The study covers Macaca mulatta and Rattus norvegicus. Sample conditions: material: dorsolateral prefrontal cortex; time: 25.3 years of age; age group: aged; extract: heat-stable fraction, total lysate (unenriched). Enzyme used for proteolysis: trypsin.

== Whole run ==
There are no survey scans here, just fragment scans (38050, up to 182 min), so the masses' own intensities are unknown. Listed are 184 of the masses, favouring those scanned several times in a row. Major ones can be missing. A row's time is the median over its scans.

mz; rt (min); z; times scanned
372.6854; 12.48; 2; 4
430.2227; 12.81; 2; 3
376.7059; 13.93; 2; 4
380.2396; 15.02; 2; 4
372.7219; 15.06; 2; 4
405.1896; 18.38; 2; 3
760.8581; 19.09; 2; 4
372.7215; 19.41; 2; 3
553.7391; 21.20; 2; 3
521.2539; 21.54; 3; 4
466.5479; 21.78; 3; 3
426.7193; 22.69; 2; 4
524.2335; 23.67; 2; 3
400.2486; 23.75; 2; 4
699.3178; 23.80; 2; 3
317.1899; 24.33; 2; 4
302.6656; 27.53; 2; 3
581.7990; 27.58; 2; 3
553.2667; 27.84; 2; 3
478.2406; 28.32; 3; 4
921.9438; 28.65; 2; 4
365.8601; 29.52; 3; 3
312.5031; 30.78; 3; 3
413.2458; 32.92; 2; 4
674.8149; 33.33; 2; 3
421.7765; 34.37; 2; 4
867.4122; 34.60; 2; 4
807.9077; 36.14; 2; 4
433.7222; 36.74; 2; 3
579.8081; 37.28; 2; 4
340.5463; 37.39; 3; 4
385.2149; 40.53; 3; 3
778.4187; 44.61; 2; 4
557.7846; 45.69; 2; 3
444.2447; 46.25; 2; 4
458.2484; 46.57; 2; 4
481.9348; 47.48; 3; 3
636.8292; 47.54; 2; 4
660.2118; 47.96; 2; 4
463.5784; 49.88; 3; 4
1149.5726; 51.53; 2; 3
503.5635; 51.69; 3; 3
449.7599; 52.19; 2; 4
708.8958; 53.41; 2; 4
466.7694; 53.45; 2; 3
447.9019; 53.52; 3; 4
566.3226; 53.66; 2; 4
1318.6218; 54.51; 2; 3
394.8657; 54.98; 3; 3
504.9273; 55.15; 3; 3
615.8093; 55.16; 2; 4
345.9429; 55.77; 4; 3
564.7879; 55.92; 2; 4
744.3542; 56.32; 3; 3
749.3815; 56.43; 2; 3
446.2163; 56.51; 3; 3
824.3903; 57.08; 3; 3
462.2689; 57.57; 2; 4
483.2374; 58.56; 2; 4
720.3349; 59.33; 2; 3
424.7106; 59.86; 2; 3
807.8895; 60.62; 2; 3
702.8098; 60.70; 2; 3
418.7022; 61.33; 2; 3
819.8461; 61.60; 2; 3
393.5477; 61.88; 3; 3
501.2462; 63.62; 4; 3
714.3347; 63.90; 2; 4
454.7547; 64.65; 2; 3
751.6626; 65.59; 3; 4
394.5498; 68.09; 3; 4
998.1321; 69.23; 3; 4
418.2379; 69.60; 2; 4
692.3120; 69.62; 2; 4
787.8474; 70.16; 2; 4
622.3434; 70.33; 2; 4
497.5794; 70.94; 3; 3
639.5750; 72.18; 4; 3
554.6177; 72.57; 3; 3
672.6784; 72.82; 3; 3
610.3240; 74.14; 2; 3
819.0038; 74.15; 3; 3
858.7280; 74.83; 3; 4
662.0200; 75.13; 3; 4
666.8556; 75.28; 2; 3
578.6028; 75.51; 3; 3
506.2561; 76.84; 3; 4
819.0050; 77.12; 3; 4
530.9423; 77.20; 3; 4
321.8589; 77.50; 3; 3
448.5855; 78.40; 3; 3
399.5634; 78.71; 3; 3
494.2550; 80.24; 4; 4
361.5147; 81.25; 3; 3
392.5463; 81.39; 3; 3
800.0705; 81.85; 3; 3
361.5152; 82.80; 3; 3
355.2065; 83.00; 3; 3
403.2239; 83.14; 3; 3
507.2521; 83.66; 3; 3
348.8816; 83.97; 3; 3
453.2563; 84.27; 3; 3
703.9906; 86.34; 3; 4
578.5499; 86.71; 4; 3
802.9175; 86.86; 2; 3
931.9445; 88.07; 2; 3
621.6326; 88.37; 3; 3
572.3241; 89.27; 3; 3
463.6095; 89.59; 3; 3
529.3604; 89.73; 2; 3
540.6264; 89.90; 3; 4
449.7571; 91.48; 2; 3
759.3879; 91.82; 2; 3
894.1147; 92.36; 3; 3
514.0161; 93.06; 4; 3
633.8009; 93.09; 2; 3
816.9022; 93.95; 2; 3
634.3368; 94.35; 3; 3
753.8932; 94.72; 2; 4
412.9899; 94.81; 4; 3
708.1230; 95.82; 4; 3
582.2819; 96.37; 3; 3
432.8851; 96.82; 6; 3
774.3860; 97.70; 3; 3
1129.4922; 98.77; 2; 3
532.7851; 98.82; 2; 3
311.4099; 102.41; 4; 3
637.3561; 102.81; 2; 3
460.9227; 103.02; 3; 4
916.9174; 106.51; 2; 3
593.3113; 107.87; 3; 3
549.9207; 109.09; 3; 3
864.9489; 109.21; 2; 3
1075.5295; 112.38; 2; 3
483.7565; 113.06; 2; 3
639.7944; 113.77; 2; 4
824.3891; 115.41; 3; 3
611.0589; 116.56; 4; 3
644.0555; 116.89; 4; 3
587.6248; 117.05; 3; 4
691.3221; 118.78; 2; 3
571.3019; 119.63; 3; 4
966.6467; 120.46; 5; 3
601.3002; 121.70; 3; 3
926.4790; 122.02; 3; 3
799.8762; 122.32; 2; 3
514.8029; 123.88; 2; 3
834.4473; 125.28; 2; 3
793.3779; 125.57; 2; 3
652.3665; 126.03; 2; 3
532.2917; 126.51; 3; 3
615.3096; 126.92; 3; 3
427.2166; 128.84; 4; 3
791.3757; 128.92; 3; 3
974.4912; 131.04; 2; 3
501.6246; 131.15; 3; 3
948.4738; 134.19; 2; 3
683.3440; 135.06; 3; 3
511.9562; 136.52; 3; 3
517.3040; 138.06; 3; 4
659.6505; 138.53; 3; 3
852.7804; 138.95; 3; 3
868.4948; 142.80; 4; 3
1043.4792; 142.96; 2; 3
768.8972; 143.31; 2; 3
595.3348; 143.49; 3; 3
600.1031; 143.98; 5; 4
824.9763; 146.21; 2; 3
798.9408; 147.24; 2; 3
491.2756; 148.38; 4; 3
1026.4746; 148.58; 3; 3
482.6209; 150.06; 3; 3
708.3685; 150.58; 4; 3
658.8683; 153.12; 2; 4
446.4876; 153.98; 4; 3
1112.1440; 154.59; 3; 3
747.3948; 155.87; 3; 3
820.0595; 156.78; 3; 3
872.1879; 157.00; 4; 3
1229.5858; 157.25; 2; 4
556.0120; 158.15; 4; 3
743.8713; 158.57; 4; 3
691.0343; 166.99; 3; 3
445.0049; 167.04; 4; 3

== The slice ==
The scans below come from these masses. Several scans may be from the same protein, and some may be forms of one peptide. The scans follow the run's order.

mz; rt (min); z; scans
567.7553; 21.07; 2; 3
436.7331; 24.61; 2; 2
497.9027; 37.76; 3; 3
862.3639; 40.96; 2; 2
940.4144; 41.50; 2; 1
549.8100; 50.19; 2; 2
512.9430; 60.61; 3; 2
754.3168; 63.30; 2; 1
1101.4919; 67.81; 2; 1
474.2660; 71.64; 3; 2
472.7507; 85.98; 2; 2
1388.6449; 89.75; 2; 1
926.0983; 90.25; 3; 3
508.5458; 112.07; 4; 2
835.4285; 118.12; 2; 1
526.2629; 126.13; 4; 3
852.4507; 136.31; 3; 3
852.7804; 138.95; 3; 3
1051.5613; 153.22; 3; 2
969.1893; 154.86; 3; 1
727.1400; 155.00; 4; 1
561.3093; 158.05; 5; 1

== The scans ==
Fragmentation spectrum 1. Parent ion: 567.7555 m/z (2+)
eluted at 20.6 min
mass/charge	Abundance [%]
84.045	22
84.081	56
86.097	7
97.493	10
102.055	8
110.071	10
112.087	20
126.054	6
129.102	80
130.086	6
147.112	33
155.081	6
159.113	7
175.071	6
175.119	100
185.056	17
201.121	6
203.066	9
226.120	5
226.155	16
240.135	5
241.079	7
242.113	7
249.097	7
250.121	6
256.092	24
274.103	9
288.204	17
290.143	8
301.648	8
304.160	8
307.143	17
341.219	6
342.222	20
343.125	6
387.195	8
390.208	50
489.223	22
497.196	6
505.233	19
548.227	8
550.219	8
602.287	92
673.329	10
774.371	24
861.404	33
Putative peptide: DSASTAPDSQR
Match confidence: confident
From: Bassoon presynaptic cytomatrix protein (BSN, F7G7A7)
Peak assignments:
84.045 → immonium Q-NH3
112.087 → immonium R-NH3
175.071 → a2
175.119 → y1
185.056 → b2-H2O
203.066 → b2
256.092 → b3-H2O
274.103 → b3
301.648 → y5++
343.125 → b4-H2O
390.208 → y3
505.233 → y4
602.287 → y5
673.329 → y6
774.371 → y7
861.404 → y8

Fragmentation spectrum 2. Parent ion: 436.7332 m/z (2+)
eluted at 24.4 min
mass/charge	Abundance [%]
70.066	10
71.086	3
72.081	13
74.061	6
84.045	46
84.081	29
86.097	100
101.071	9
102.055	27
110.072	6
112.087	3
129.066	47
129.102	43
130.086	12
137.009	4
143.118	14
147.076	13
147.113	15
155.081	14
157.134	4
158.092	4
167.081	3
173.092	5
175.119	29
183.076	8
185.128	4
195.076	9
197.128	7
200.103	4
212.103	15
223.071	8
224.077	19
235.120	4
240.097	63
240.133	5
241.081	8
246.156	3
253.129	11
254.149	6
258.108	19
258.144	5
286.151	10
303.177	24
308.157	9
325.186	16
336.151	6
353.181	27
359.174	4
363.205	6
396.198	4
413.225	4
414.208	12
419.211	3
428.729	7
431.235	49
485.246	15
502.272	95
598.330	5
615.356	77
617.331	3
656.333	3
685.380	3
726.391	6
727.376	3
Putative peptide: EQLAQQR
Match confidence: fairly confident
From: Bassoon presynaptic cytomatrix protein (BSN, F7G7A7)
Peak assignments:
84.045 → immonium E-H2O
86.097 → immonium L/I
101.071 → immonium Q
102.055 → a1
112.087 → immonium R-NH3
157.134 → internal LA-CO
158.092 → y1-NH3
175.119 → y1
185.128 → internal LA
200.103 → internal AQ
240.097 → b2-H2O
241.081 → b2-NH3
258.108 → b2
286.151 → y2-NH3
303.177 → y2
353.181 → b3-H2O
413.225 → y3-H2O
414.208 → y3-NH3
431.235 → y3
485.246 → y4-NH3
502.272 → y4
598.330 → y5-NH3
615.356 → y5
726.391 → y6-NH3

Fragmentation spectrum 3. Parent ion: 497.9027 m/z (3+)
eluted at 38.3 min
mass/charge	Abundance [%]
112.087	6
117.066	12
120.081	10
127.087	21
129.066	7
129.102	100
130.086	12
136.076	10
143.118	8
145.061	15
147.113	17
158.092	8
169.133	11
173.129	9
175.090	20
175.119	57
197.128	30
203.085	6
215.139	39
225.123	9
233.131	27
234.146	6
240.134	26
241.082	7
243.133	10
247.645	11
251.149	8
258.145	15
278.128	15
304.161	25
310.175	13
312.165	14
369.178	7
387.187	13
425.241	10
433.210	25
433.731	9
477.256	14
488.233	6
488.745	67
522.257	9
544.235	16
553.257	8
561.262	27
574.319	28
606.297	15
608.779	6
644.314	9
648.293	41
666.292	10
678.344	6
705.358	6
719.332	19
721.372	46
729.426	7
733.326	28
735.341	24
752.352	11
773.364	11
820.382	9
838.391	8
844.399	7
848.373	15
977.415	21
Putative peptide: SGLEKEEASQEER
Match confidence: confident
From: Bassoon presynaptic cytomatrix protein (BSN, F7G7A7)
Peak assignments:
112.087 → immonium R-NH3
117.066 → a2
145.061 → b2
158.092 → y1-NH3
175.119 → y1
240.134 → b3-H2O
258.145 → b3
304.161 → y2
369.178 → b4-H2O
387.187 → b4
544.235 → y4-NH3
553.257 → y9++
561.262 → y4
608.779 → y10-H2O++
648.293 → y5
719.332 → y6
773.364 → b7
844.399 → b8
848.373 → y7
977.415 → y8

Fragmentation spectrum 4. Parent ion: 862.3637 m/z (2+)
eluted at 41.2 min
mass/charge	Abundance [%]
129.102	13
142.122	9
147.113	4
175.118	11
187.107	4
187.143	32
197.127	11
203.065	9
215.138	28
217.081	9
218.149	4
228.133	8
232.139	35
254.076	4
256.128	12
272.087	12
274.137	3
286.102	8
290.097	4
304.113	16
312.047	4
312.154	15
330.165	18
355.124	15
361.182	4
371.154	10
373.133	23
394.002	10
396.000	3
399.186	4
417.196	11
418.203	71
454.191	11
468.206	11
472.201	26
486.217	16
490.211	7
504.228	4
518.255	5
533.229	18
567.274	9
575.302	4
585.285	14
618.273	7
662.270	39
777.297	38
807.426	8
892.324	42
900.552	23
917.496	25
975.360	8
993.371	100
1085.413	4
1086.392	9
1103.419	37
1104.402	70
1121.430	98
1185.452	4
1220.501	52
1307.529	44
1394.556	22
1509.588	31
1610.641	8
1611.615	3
Putative peptide: ITDSSVQTDDEDGEGR
Match confidence: confident
From: Bassoon presynaptic cytomatrix protein (BSN, F7G7A7)
Peak assignments:
175.118 → y1
187.107 → internal SV
187.143 → a2
197.127 → b2-H2O
203.065 → internal DS
215.138 → b2
217.081 → internal TD
228.133 → internal VQ
232.139 → y2
256.128 → internal SSV-H2O
272.087 → internal DSS-H2O
274.137 → internal SSV
286.102 → internal TDS-H2O
290.097 → internal DSS
304.113 → internal TDS
312.154 → b3-H2O
330.165 → b3
361.182 → y3
399.186 → b4-H2O
417.196 → b4
418.203 → y4
486.217 → b5-H2O
504.228 → b5
533.229 → y5
585.285 → b6-H2O
662.270 → y6
777.297 → y7
892.324 → y8
975.360 → y9-H2O
993.371 → y9
1103.419 → y10-H2O
1104.402 → y10-NH3
1121.430 → y10
1220.501 → y11
1307.529 → y12
1394.556 → y13
1509.588 → y14
1610.641 → y15

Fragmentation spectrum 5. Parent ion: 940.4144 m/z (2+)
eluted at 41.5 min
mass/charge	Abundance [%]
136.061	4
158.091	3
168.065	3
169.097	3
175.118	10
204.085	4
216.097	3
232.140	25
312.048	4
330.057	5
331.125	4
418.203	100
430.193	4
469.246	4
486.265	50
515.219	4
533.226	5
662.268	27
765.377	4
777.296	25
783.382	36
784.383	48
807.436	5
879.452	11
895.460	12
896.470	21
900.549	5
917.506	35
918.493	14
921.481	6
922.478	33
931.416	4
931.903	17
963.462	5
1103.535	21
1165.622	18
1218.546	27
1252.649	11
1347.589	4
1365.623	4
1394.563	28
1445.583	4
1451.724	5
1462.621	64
Compared with scan 4, this peptide measures about 156.10 Da heavier. Recurring here: scan 4's y1, y2, y4, y5, y6, y7 and y13. Shifted by that mass: that scan's b3 to 486.265 (b4 here).
Putative peptide: RITDSSVQTDDEDGEGR
Match confidence: fairly confident
From: Bassoon presynaptic cytomatrix protein (BSN, F7G7A7)
Peak assignments:
158.091 → y1-NH3
175.118 → y1
232.140 → y2
418.203 → y4
469.246 → b4-NH3
486.265 → b4
515.219 → y5-H2O
533.226 → y5
662.268 → y6
777.296 → y7
931.416 → precursor-H2O++
931.903 → precursor-NH3++
1103.535 → b10
1218.546 → b11
1347.589 → b12
1394.563 → y13
1445.583 → b13-NH3
1462.621 → b13

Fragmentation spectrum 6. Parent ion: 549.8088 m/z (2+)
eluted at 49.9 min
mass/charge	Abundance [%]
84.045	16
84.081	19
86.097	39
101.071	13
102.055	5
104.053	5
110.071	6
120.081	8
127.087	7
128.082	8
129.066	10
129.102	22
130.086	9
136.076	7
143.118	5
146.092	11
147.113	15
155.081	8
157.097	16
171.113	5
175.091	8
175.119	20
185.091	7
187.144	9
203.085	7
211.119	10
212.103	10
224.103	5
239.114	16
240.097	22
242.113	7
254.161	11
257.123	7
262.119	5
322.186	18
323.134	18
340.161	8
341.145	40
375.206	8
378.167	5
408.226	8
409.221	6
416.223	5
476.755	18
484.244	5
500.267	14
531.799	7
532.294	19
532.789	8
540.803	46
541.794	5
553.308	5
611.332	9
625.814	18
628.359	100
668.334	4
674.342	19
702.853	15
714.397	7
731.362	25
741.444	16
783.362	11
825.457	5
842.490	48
Putative peptide: QQTLPRPMK
Match confidence: confident
From: Bassoon presynaptic cytomatrix protein (BSN, F7G7A7)
Peak assignments:
84.045 → immonium Q-NH3
84.081 → immonium K-NH3
86.097 → immonium L/I
101.071 → a1
104.053 → immonium M
129.102 → y1-H2O
130.086 → y1-NH3
147.113 → y1
239.114 → b2-H2O
240.097 → b2-NH3
254.161 → internal PR
257.123 → b2
340.161 → b3-H2O
341.145 → b3-NH3
375.206 → y3
476.755 → b8++
540.803 → precursor-H2O++
611.332 → y5-NH3
628.359 → y5
741.444 → y6
825.457 → y7-NH3
842.490 → y7

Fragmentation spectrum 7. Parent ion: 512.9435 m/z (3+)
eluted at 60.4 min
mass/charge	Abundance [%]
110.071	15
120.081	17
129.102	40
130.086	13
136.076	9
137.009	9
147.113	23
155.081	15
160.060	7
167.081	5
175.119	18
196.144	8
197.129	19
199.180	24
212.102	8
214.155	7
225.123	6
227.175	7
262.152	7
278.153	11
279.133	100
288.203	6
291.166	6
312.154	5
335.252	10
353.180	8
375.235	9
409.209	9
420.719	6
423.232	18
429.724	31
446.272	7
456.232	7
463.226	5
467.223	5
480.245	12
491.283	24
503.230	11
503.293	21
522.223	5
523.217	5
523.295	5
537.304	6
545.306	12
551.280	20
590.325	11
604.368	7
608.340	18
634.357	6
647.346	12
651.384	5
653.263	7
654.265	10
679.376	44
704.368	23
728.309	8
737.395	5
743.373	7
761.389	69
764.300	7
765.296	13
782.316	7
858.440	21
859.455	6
Putative peptide: KPPVDAAPGGGSGALSR
Match confidence: confident
From: Bassoon presynaptic cytomatrix protein (BSN, F7G7A7)
Peak assignments:
175.119 → y1
212.102 → internal PGG
262.152 → y2
312.154 → internal PVD
375.235 → y3
409.209 → internal PPVD
420.719 → y10-H2O++
429.724 → y10++
446.272 → y4
480.245 → internal PPVDA
503.293 → y5
537.304 → b5
551.280 → internal PPVDAA
590.325 → y6
608.340 → b6
647.346 → y7
651.384 → a7
679.376 → b7
704.368 → y8
743.373 → y9-H2O
761.389 → y9
858.440 → y10

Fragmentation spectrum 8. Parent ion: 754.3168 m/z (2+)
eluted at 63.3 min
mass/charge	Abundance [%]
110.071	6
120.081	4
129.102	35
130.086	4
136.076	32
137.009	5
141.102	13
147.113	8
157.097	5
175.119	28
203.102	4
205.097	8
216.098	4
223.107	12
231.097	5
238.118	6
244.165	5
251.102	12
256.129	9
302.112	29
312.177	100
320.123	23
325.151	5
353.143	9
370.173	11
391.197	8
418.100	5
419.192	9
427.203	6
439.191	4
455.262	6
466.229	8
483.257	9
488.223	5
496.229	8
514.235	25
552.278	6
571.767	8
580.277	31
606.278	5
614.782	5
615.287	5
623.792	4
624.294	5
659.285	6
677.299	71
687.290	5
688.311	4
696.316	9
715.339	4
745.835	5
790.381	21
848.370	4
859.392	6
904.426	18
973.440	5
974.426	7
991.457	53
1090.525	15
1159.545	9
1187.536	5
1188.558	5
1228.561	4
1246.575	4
Putative peptide: YSS[Phospho]VSNIYSDHR
Match confidence: confident
From: Bassoon presynaptic cytomatrix protein (BSN, F7G7A7)
Peak assignments:
110.071 → immonium H
136.076 → immonium Y
175.119 → y1
223.107 → a2
251.102 → b2
312.177 → y2
320.123 → b3-H3PO4
391.197 → internal NIY
418.100 → b3
419.192 → b4-H3PO4
427.203 → y3
496.229 → y8++
514.235 → y4
580.277 → y10-H3PO4++
623.792 → y11-H3PO4++
624.294 → y11-H3PO4++ isotope
659.285 → y5-H2O
677.299 → y5
790.381 → y6
904.426 → y7
973.440 → y8-H2O
974.426 → y8-NH3
991.457 → y8
1090.525 → y9
1159.545 → y10-H3PO4
1246.575 → y11-H3PO4

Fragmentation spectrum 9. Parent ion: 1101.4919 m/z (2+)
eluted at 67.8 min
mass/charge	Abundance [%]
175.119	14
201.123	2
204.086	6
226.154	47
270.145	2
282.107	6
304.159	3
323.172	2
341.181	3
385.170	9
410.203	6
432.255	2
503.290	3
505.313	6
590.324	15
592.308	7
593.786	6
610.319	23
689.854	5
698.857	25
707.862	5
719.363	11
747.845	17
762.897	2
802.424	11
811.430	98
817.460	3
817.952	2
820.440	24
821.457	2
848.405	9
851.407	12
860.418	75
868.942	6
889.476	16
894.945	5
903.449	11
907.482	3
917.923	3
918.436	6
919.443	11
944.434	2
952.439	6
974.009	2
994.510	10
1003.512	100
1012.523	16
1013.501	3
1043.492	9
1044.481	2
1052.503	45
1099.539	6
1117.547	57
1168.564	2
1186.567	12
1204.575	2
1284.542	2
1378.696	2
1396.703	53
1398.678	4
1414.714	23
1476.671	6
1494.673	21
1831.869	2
Putative peptide: SLS[Phospho]DPKPLS[Phospho]PTAEESAKER
Match confidence: confident
From: Bassoon presynaptic cytomatrix protein (BSN, F7G7A7)
Peak assignments:
175.119 → y1
201.123 → b2
226.154 → internal PK
270.145 → b3-H3PO4
304.159 → y2
341.181 → internal DPK
385.170 → b4-H3PO4
432.255 → y3
503.290 → y4
590.324 → y5
593.786 → y11-H3PO4++
610.319 → b6-H3PO4
698.857 → y13-H3PO4++
719.363 → y6
747.845 → y13++
762.897 → y14-H3PO4++
811.430 → y15-H3PO4++
820.440 → b8-H3PO4
848.405 → y7
851.407 → y15-H2O++
860.418 → y15++
868.942 → y16-H3PO4++
917.923 → y16++
918.436 → b8
919.443 → y8
952.439 → y17-H3PO4++
1052.503 → precursor-H3PO4++
1099.539 → y10-H2O
1117.547 → y10
1186.567 → y11-H3PO4
1284.542 → y11
1396.703 → y13-H3PO4
1476.671 → y13-H2O
1494.673 → y13

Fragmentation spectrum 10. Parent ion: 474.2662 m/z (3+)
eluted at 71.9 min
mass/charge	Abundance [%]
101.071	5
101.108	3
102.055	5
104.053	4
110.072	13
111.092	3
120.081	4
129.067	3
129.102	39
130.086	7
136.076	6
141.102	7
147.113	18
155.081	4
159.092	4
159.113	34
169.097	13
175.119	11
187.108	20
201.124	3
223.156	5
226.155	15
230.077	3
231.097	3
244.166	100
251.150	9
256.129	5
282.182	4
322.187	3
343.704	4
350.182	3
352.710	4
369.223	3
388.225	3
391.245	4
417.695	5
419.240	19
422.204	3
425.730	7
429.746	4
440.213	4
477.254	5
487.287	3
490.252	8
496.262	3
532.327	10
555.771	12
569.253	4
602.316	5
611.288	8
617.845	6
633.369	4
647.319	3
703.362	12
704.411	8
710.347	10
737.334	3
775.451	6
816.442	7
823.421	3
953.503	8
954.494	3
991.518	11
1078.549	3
Putative peptide: VSPAIHITAATDPK
Match confidence: confident
From: Bassoon presynaptic cytomatrix protein (BSN, F7G7A7)
Peak assignments:
101.108 → immonium K
110.072 → immonium H
129.102 → y1-H2O
130.086 → y1-NH3
147.113 → y1
159.113 → a2
169.097 → b2-H2O
187.108 → b2
223.156 → internal IH-CO
226.155 → y2-H2O
244.166 → y2
251.150 → internal IH
256.129 → internal SPA
282.182 → internal PAI
322.187 → internal AIH
419.240 → internal PAIH
477.254 → y9++
532.327 → internal PAIHI
602.316 → y6
617.845 → y12++
633.369 → internal PAIHIT
703.362 → y7
816.442 → y8
953.503 → y9

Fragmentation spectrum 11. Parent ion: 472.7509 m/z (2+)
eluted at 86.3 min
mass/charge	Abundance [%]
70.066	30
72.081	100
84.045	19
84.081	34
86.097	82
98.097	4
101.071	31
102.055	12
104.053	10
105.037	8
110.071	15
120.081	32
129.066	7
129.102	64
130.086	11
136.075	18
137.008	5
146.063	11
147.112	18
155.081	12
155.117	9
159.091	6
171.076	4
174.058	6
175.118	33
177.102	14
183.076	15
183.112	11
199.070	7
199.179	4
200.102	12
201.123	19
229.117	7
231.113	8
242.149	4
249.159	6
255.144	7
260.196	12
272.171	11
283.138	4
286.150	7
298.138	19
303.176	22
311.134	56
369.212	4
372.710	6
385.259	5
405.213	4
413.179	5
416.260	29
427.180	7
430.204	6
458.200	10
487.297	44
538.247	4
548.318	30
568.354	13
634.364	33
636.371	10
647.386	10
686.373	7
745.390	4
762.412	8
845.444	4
Putative peptide: [Gln->pyro-Glu]-QAQFALQR
Match confidence: confident
From: Bassoon presynaptic cytomatrix protein (BSN, F7G7A7)
Peak assignments:
84.045 → a1
86.097 → immonium L/I
101.071 → immonium Q
120.081 → immonium F
155.081 → a2
175.118 → y1
183.076 → b2
283.138 → a3
286.150 → y2-NH3
303.176 → y2
311.134 → b3
416.260 → y3
430.204 → a4
458.200 → b4
487.297 → y4
634.364 → y5
745.390 → y6-NH3

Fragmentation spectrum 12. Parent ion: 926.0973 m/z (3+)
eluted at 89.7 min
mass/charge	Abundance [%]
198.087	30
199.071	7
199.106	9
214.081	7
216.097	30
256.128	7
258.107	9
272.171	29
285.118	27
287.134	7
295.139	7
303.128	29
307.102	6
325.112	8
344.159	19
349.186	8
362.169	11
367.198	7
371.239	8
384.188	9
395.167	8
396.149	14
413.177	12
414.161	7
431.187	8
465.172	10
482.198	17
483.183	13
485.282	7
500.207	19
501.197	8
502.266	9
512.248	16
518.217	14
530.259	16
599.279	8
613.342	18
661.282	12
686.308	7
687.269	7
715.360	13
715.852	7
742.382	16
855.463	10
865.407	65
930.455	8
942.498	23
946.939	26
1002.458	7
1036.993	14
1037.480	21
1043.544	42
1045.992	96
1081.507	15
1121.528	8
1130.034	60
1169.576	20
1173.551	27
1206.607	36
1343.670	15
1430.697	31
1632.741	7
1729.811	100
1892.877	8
Putative peptide: GSASQSPAPTYPSDSHYTSLEQNVPR
Match confidence: confident
From: Bassoon presynaptic cytomatrix protein (BSN, F7G7A7)
Peak assignments:
198.087 → b3-H2O
199.106 → internal PT
216.097 → b3
256.128 → internal SPA
258.107 → internal EQ
272.171 → y2
285.118 → b4-H2O
287.134 → internal ASQ
303.128 → b4
344.159 → internal PTY-H2O
362.169 → internal PTY
367.198 → internal PAPT
371.239 → y3
384.188 → internal QSPA
413.177 → b5-H2O
414.161 → b5-NH3
431.187 → b5
485.282 → y4
500.207 → b6-H2O
501.197 → b6-NH3
518.217 → b6
530.259 → internal PAPTY
613.342 → y5
661.282 → internal PTYPSD
686.308 → b8
687.269 → internal PSDSHY
715.852 → y12++
742.382 → y6
855.463 → y7
865.407 → y15++
942.498 → y8
946.939 → y16++
1036.993 → y18-H2O++
1037.480 → y18-NH3++
1043.544 → y9
1045.992 → y18++
1081.507 → y19++
1121.528 → y20-NH3++
1130.034 → y20++
1173.551 → y21++
1206.607 → y10
1343.670 → y11
1430.697 → y12
1729.811 → y15
1892.877 → y16

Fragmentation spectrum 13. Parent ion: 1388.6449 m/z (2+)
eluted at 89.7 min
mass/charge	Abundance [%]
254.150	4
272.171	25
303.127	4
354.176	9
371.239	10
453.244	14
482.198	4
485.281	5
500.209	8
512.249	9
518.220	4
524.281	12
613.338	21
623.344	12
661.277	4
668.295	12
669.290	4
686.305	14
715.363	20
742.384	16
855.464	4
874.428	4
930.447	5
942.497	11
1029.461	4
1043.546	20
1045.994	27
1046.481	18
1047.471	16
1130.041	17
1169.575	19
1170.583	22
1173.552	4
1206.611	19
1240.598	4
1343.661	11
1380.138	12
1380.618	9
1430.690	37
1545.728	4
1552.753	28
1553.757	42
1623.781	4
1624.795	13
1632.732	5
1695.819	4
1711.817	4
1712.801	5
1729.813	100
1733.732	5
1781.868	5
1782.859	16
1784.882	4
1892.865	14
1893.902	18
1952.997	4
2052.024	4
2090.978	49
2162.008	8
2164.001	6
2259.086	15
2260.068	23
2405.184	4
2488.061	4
The same neutral mass as scan 12, in a different charge state and at about the same time. Shared peaks include that scan's y10, y11, y12, y15, y16, y18++, y20++ and y21++.
Putative peptide: GSASQSPAPTYPSDSHYTSLEQNVPR
Match confidence: confident
From: Bassoon presynaptic cytomatrix protein (BSN, F7G7A7)
Peak assignments:
272.171 → y2
303.127 → b4
371.239 → y3
485.281 → y4
500.209 → b6-H2O
518.220 → b6
613.338 → y5
661.277 → internal PTYPSD
668.295 → b8-H2O
669.290 → b8-NH3
686.305 → b8
742.384 → y6
855.464 → y7
942.497 → y8
1029.461 → b11-H2O
1043.546 → y9
1045.994 → y18++
1047.471 → b11
1130.041 → y20++
1173.552 → y21++
1206.611 → y10
1343.661 → y11
1380.138 → precursor-NH3++
1430.690 → y12
1545.728 → y13
1632.732 → y14
1711.817 → y15-H2O
1712.801 → y15-NH3
1729.813 → y15
1733.732 → b17
1892.865 → y16
2090.978 → y18
2162.008 → y19
2259.086 → y20
2488.061 → b24-NH3
Probably mixed in: LASVPAGGAVAVSAAPGSAAPAAGSAPAAAEEK/2 at m/z 1387.72, with y7 715.363, y10 930.447, y13 1169.575, y18 1552.753, y21 1781.868

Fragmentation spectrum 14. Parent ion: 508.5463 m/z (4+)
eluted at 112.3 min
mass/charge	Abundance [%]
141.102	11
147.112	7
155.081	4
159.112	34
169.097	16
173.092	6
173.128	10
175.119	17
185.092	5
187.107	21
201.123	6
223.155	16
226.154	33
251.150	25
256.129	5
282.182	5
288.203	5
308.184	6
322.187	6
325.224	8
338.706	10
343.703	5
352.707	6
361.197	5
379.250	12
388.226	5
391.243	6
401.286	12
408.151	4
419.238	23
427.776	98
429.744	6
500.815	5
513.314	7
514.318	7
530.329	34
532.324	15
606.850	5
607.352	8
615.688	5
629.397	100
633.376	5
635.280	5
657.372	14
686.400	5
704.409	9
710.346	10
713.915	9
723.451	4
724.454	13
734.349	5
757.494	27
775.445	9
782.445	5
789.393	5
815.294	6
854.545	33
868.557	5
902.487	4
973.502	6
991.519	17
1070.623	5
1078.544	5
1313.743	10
Against scan 10, the neutral mass is about 610.38 Da heavier. Shared peaks include that scan's b2. Moved by the same mass, divided by the ion's charge: that scan's y1 to 757.494 (y6 here), y2 to 854.545 (y7 here), y7 to 1313.743 (y12 here), y9++ to 782.445 (y14++ here).
Putative peptide: VSPAIHITAATDPKVEIIR
Match confidence: confident
From: Bassoon presynaptic cytomatrix protein (BSN, F7G7A7)
Peak assignments:
155.081 → internal TA-H2O
159.112 → a2
169.097 → b2-H2O
173.092 → internal TA
175.119 → y1
185.092 → internal SP
187.107 → b2
223.155 → internal IH-CO
226.154 → internal PK
251.150 → internal IH
256.129 → internal SPA
282.182 → internal PAI
288.203 → y2
322.187 → internal AIH
325.224 → internal PKV
379.250 → y6++
401.286 → y3
419.238 → internal PAIH
427.776 → y7++
530.329 → y4
532.324 → internal PAIHI
606.850 → y11++
615.688 → y17+++
629.397 → y5
657.372 → y12++
713.915 → y13++
757.494 → y6
782.445 → y14++
854.545 → y7
1070.623 → y9
1313.743 → y12

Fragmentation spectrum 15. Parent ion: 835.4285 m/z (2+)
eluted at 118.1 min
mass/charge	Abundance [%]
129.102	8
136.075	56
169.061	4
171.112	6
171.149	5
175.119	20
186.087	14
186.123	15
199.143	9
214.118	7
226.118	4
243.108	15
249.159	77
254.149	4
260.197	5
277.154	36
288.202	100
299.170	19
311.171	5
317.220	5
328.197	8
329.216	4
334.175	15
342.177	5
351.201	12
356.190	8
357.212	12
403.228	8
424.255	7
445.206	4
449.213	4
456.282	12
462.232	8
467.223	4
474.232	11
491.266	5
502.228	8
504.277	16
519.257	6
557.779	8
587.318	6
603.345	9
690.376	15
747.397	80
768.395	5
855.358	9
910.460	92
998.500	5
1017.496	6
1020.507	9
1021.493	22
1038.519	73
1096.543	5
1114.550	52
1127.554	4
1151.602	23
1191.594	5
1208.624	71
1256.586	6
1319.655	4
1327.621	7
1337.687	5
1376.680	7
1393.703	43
Putative peptide: YLGQGLQYGSVTDLR
Match confidence: confident
From: Bassoon presynaptic cytomatrix protein (BSN, F7G7A7)
Peak assignments:
136.075 → immonium Y
171.112 → internal LG
175.119 → y1
186.087 → internal GQ
243.108 → internal GQG
249.159 → a2
277.154 → b2
288.202 → y2
299.170 → internal LGQ
334.175 → b3
356.190 → internal LGQG
403.228 → y3
445.206 → b4-NH3
462.232 → b4
502.228 → b5-NH3
504.277 → y4
519.257 → b5
603.345 → y5
690.376 → y6
747.397 → y7
910.460 → y8
1020.507 → y9-H2O
1021.493 → y9-NH3
1038.519 → y9
1151.602 → y10
1191.594 → y11-NH3
1208.624 → y11
1319.655 → y12-NH3
1376.680 → y13-NH3
1393.703 → y13

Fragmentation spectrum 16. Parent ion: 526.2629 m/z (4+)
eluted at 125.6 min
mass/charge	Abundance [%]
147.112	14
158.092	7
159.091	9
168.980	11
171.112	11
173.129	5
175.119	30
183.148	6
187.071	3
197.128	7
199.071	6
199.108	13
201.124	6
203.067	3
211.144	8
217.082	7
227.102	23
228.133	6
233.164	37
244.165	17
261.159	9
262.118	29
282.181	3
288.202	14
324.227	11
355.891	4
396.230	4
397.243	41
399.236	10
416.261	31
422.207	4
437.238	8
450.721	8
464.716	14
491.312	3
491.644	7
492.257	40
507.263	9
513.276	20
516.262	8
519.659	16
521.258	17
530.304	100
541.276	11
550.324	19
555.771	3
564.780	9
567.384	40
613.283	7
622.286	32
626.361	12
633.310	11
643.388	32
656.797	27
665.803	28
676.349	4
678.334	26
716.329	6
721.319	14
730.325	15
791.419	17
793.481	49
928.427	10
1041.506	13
Putative peptide: GLGEHRDYLSDSELNQLR
Match confidence: confident
From: Bassoon presynaptic cytomatrix protein (BSN, F7G7A7)
Peak assignments:
158.092 → y1-NH3
171.112 → b2
173.129 → internal LS-CO
175.119 → y1
187.071 → internal GE
199.071 → internal SE-H2O
201.124 → internal LS
203.067 → internal SD
217.082 → internal SE
228.133 → b3
288.202 → y2
399.236 → y3-NH3
416.261 → y3
464.716 → b8++
513.276 → y4-NH3
521.258 → b9++
530.304 → y4
555.771 → b10-H2O++
613.283 → b11-H2O++
622.286 → b11++
626.361 → y5-NH3
633.310 → b6-NH3
643.388 → y5
656.797 → b12-H2O++
665.803 → b12++
721.319 → b13-H2O++
730.325 → b13++
928.427 → b8
1041.506 → b9

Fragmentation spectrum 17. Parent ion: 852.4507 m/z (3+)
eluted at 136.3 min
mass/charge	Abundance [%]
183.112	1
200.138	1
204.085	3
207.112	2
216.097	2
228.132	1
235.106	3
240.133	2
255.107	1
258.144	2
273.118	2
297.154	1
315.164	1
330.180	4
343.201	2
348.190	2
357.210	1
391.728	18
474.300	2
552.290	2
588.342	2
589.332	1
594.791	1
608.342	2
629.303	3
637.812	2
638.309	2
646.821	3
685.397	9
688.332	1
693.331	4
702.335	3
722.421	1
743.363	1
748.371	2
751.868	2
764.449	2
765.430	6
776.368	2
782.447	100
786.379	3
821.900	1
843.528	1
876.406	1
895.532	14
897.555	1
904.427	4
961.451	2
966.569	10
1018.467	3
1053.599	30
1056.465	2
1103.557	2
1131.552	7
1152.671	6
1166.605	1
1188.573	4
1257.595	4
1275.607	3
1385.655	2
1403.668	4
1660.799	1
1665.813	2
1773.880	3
Putative peptide: FSLYQHQGGLGSQVSALPPNSLVR
Match confidence: confident
From: Bassoon presynaptic cytomatrix protein (BSN, F7G7A7)
Peak assignments:
200.138 → internal QV-CO
207.112 → a2
216.097 → internal SQ
228.132 → internal QV
235.106 → b2
240.133 → internal LGS-H2O
255.107 → internal GSQ-H2O
258.144 → internal LGS
273.118 → internal GSQ
297.154 → internal SQV-H2O
315.164 → internal SQV
330.180 → b3-H2O
343.201 → y6++
348.190 → b3
391.728 → y7++
474.300 → y4
588.342 → y5
594.791 → b11++
629.303 → b12-H2O++
638.309 → b12++
685.397 → y6
693.331 → b13-H2O++
702.335 → b13++
743.363 → b14-NH3++
748.371 → a6
751.868 → b14++
776.368 → b6
782.447 → y7
786.379 → b15-H2O++
821.900 → b16-H2O++
895.532 → y8
904.427 → b7
961.451 → b8
966.569 → y9
1018.467 → b9
1053.599 → y10
1103.557 → a10
1131.552 → b10
1152.671 → y11
1188.573 → b11
1257.595 → b12-H2O
1275.607 → b12
1385.655 → b13-H2O
1403.668 → b13
1660.799 → b16
1773.880 → b17

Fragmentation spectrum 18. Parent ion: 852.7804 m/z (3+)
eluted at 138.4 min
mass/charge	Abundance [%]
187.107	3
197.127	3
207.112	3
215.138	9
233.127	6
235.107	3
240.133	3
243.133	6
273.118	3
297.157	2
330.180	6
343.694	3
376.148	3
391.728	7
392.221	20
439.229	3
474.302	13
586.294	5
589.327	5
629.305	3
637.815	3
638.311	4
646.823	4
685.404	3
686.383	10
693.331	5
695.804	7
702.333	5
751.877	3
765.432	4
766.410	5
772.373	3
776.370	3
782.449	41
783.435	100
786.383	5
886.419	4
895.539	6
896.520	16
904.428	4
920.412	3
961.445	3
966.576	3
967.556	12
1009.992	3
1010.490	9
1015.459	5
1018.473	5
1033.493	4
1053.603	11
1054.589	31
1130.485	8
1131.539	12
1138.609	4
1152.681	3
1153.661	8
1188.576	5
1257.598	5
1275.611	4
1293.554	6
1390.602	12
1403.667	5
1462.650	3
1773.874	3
Against scan 17, the neutral mass is about 0.99 Da heavier. Recurring here: scan 17's b11, b12, b12++, b13, b13++, b14++, b17 and y4. Moved by the same mass, divided by the ion's charge: that scan's y5 to 589.327, y6 to 686.383, y6++ to 343.694, y7 to 783.435, y7++ to 392.221.
Putative peptide: FSLYQHQGGLGSQVSALPPN[Deamidated]SLVR
Match confidence: fairly confident
From: Bassoon presynaptic cytomatrix protein (BSN, F7G7A7)
Peak assignments:
187.107 → internal VS
207.112 → a2
235.107 → b2
273.118 → internal GSQ
330.180 → b3-H2O
343.694 → y6++
392.221 → y7++
474.302 → y4
589.327 → y5
629.305 → b12-H2O++
638.311 → b12++
686.383 → y6
693.331 → b13-H2O++
702.333 → b13++
751.877 → b14++
765.432 → y7-H2O
766.410 → y7-NH3
776.370 → b6
783.435 → y7
786.383 → b15-H2O++
886.419 → b7-H2O
896.520 → y8
904.428 → b7
961.445 → b8
967.556 → y9
1018.473 → b9
1033.493 → b20-NH3++
1054.589 → y10
1153.661 → y11
1188.576 → b11
1257.598 → b12-H2O
1275.611 → b12
1403.667 → b13
1773.874 → b17

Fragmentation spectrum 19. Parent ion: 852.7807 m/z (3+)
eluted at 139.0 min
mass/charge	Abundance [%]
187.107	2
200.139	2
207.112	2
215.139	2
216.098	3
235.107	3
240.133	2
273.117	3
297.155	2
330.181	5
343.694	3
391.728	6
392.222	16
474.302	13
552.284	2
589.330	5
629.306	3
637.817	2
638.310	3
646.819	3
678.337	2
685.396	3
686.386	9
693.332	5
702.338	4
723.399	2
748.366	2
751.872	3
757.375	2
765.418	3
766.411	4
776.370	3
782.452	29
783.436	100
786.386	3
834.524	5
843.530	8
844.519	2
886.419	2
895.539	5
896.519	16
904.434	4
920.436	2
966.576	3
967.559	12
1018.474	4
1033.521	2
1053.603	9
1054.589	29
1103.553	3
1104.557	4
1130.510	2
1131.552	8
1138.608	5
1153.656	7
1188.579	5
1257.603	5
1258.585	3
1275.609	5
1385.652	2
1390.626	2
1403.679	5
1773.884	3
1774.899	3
Same precursor as scan 18. The peaks in common include that scan's y6, y6++, y7, y7++, y8, y9, y10 and y11.
Putative peptide: FSLYQHQGGLGSQVSALPPN[Deamidated]SLVR
Match confidence: fairly confident
From: Bassoon presynaptic cytomatrix protein (BSN, F7G7A7)
Peak assignments:
187.107 → internal VS
207.112 → a2
216.098 → internal SQ
235.107 → b2
273.117 → internal GSQ
330.181 → b3-H2O
343.694 → y6++
392.222 → y7++
474.302 → y4
589.330 → y5
629.306 → b12-H2O++
638.310 → b12++
686.386 → y6
693.332 → b13-H2O++
702.338 → b13++
751.872 → b14++
765.418 → y7-H2O
766.411 → y7-NH3
776.370 → b6
783.436 → y7
786.386 → b15-H2O++
886.419 → b7-H2O
896.519 → y8
904.434 → b7
967.559 → y9
1018.474 → b9
1054.589 → y10
1131.552 → b10
1153.656 → y11
1188.579 → b11
1257.603 → b12-H2O
1258.585 → b12-NH3
1275.609 → b12
1385.652 → b13-H2O
1403.679 → b13
1773.884 → b17
1774.899 → b17 isotope

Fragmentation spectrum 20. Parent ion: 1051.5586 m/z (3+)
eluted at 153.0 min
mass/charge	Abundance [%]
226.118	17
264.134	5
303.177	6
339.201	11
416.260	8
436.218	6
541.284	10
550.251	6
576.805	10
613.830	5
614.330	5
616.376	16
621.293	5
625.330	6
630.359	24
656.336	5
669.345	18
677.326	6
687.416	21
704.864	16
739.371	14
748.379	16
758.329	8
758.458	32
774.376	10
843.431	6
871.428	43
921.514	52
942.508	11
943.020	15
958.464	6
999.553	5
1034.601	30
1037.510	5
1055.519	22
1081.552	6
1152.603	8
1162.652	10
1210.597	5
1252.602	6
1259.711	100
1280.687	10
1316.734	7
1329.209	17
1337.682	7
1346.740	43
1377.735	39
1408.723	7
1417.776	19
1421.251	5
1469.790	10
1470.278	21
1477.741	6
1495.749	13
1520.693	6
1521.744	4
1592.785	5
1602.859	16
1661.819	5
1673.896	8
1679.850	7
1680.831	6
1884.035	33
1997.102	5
Putative peptide: TLPSPPPEEAHLPLAGQASPQLYAASLLQR
Match confidence: confident
From: Bassoon presynaptic cytomatrix protein (BSN, F7G7A7)
Peak assignments:
226.118 → internal PQ
303.177 → y2
339.201 → internal PQL
416.260 → y3
550.251 → internal PPPEE
616.376 → y5
630.359 → y11++
677.326 → internal PEEAHL
687.416 → y6
758.458 → y7
921.514 → y8
942.508 → y18++
1034.601 → y9
1162.652 → y10
1259.711 → y11
1280.687 → y24++
1329.209 → y25++
1346.740 → y12
1377.735 → y26++
1417.776 → y13
1421.251 → y27++
1469.790 → y28++
1602.859 → y15
1673.896 → y16
1884.035 → y18
1997.102 → y19

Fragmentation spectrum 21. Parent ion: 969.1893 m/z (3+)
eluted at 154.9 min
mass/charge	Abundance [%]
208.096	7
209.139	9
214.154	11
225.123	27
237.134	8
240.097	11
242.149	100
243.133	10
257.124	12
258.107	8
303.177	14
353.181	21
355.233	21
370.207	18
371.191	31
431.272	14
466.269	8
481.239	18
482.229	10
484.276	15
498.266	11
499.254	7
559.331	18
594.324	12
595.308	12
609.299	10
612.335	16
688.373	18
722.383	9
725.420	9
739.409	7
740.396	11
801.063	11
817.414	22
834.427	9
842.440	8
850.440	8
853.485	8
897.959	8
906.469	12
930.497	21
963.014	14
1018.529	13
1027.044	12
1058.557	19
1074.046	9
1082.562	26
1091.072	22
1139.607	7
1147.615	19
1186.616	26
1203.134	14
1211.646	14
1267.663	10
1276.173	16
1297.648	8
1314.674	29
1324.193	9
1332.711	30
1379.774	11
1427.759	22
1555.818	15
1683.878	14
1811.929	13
Putative peptide: LQLEQIQQLQQQLQQQLEEQKQR
Match confidence: confident
From: Bassoon presynaptic cytomatrix protein (BSN, F7G7A7)
Peak assignments:
214.154 → a2
225.123 → b2-NH3
240.097 → internal EQ-H2O
242.149 → b2
243.133 → internal LE
257.124 → internal QQ
258.107 → internal EQ
303.177 → y2
353.181 → internal QLE-H2O
355.233 → b3
370.207 → internal QIQ
371.191 → internal QLE
431.272 → y3
466.269 → b4-H2O
484.276 → b4
498.266 → internal QIQQ
499.254 → internal QLEQ
559.331 → y4
594.324 → b5-H2O
595.308 → b5-NH3
612.335 → b5
688.373 → y5
725.420 → b6
817.414 → y6
842.440 → y13++
853.485 → b7
897.959 → y14-NH3++
906.469 → y14++
930.497 → y7
963.014 → y15++
1018.529 → y16-NH3++
1027.044 → y16++
1058.557 → y8
1082.562 → y17-NH3++
1091.072 → y17++
1147.615 → y18++
1186.616 → y9
1203.134 → y19-NH3++
1211.646 → y19++
1276.173 → y20++
1297.648 → y10-NH3
1314.674 → y10
1324.193 → y21-NH3++
1332.711 → y21++
1427.759 → y11
1555.818 → y12
1683.878 → y13
1811.929 → y14

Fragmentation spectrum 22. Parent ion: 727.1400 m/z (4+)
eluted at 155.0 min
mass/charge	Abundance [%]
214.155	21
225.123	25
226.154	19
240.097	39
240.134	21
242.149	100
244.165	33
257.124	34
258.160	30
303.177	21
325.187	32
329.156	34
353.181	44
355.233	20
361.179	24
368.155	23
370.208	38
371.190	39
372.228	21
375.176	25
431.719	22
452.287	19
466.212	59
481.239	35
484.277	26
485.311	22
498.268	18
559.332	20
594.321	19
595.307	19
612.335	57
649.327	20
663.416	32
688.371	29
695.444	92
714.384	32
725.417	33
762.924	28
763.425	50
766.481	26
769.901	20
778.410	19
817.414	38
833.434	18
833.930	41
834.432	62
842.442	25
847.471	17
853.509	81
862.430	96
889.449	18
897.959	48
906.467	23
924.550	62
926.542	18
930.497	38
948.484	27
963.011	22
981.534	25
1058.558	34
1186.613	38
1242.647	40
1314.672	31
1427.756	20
Same neutral mass as scan 21, at another charge and at about the same time. The peaks in common include scan 21's y7, y8, y9, y10, y11, y13++, y14++ and y15++.
Putative peptide: LQLEQIQQLQQQLQQQLEEQKQR
Match confidence: confident
From: Bassoon presynaptic cytomatrix protein (BSN, F7G7A7)
Peak assignments:
214.155 → a2
225.123 → b2-NH3
242.149 → b2
257.124 → internal QQ
303.177 → y2
353.181 → internal QLE-H2O
355.233 → b3
370.208 → internal QIQ
371.190 → internal QLE
484.277 → b4
498.268 → internal QIQQ
559.332 → y4
594.321 → b5-H2O
595.307 → b5-NH3
612.335 → b5
649.327 → y10-NH3++
688.371 → y5
714.384 → y11++
725.417 → b6
769.901 → y12-NH3++
778.410 → y12++
817.414 → y6
833.434 → y13-H2O++
833.930 → y13-NH3++
834.432 → y13-NH3++ isotope
842.442 → y13++
897.959 → y14-NH3++
906.467 → y14++
930.497 → y7
963.011 → y15++
981.534 → b8
1058.558 → y8
1186.613 → y9
1314.672 → y10
1427.756 → y11

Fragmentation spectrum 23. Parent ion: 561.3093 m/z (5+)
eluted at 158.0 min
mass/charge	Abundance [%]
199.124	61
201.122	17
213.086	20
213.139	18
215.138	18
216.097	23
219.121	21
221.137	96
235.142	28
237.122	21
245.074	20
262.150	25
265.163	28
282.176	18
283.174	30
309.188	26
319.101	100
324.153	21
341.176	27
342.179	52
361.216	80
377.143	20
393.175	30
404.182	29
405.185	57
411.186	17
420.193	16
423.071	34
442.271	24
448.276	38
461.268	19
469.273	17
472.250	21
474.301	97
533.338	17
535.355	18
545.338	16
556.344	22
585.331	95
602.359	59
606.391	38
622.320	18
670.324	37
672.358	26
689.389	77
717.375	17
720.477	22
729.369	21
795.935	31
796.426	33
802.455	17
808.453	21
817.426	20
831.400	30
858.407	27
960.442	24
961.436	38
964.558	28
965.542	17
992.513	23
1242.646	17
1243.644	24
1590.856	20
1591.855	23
Putative peptide: KKPDPLEIGYQAHLPPESLSQLVSR
Match confidence: fairly confident
From: Bassoon presynaptic cytomatrix protein (BSN, F7G7A7)
Peak assignments:
235.142 → b4++
262.150 → y2
324.153 → internal PPE
361.216 → y3
411.186 → internal PPES
461.268 → b8++
469.273 → b4
474.301 → y4
585.331 → y5-NH3
602.359 → y5
672.358 → y6-NH3
689.389 → y6
795.935 → b14++
808.453 → b7
992.513 → b18-NH3++
1590.856 → b14
1591.855 → b14 isotope

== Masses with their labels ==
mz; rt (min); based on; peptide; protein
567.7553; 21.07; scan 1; DSASTAPDSQR; BSN
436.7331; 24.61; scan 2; EQLAQQR; BSN
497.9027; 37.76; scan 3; SGLEKEEASQEER; BSN
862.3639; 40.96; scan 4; ITDSSVQTDDEDGEGR; BSN
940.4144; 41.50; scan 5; RITDSSVQTDDEDGEGR; BSN
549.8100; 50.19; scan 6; QQTLPRPMK; BSN
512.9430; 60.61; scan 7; KPPVDAAPGGGSGALSR; BSN
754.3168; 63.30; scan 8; YSS[Phospho]VSNIYSDHR; BSN
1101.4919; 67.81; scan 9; SLS[Phospho]DPKPLS[Phospho]PTAEESAKER; BSN
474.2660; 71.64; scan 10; VSPAIHITAATDPK; BSN
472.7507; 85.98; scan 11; [Gln->pyro-Glu]-QAQFALQR; BSN
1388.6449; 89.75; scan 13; GSASQSPAPTYPSDSHYTSLEQNVPR; BSN
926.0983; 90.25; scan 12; GSASQSPAPTYPSDSHYTSLEQNVPR; BSN
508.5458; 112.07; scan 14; VSPAIHITAATDPKVEIIR; BSN
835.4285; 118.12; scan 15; YLGQGLQYGSVTDLR; BSN
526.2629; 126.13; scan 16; GLGEHRDYLSDSELNQLR; BSN
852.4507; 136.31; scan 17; FSLYQHQGGLGSQVSALPPNSLVR; BSN
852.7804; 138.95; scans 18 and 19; FSLYQHQGGLGSQVSALPPN[Deamidated]SLVR; BSN
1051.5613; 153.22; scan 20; TLPSPPPEEAHLPLAGQASPQLYAASLLQR; BSN
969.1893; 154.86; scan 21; LQLEQIQQLQQQLQQQLEEQKQR; BSN
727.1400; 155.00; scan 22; LQLEQIQQLQQQLQQQLEEQKQR; BSN
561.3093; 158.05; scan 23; KKPDPLEIGYQAHLPPESLSQLVSR; BSN

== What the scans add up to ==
- Scans 1, 2, 3, 4, 5, 6, 7, 8, 9, 10, 11, 12, 13, 14, 15, 16, 17, 18, 19, 20, 21, 22 and 23: 19 peptides of Bassoon presynaptic cytomatrix protein (BSN, F7G7A7). These scans cover residues 1814-1828, 1843-1854, 2117-2146, 2217-2254, 2361-2377, 2466-2484, 2543-2567, 2618-2626, 2631-2673, 2678-2707, 2786-2803, 2986-3011 and 3025-3035 of its 3722 residues.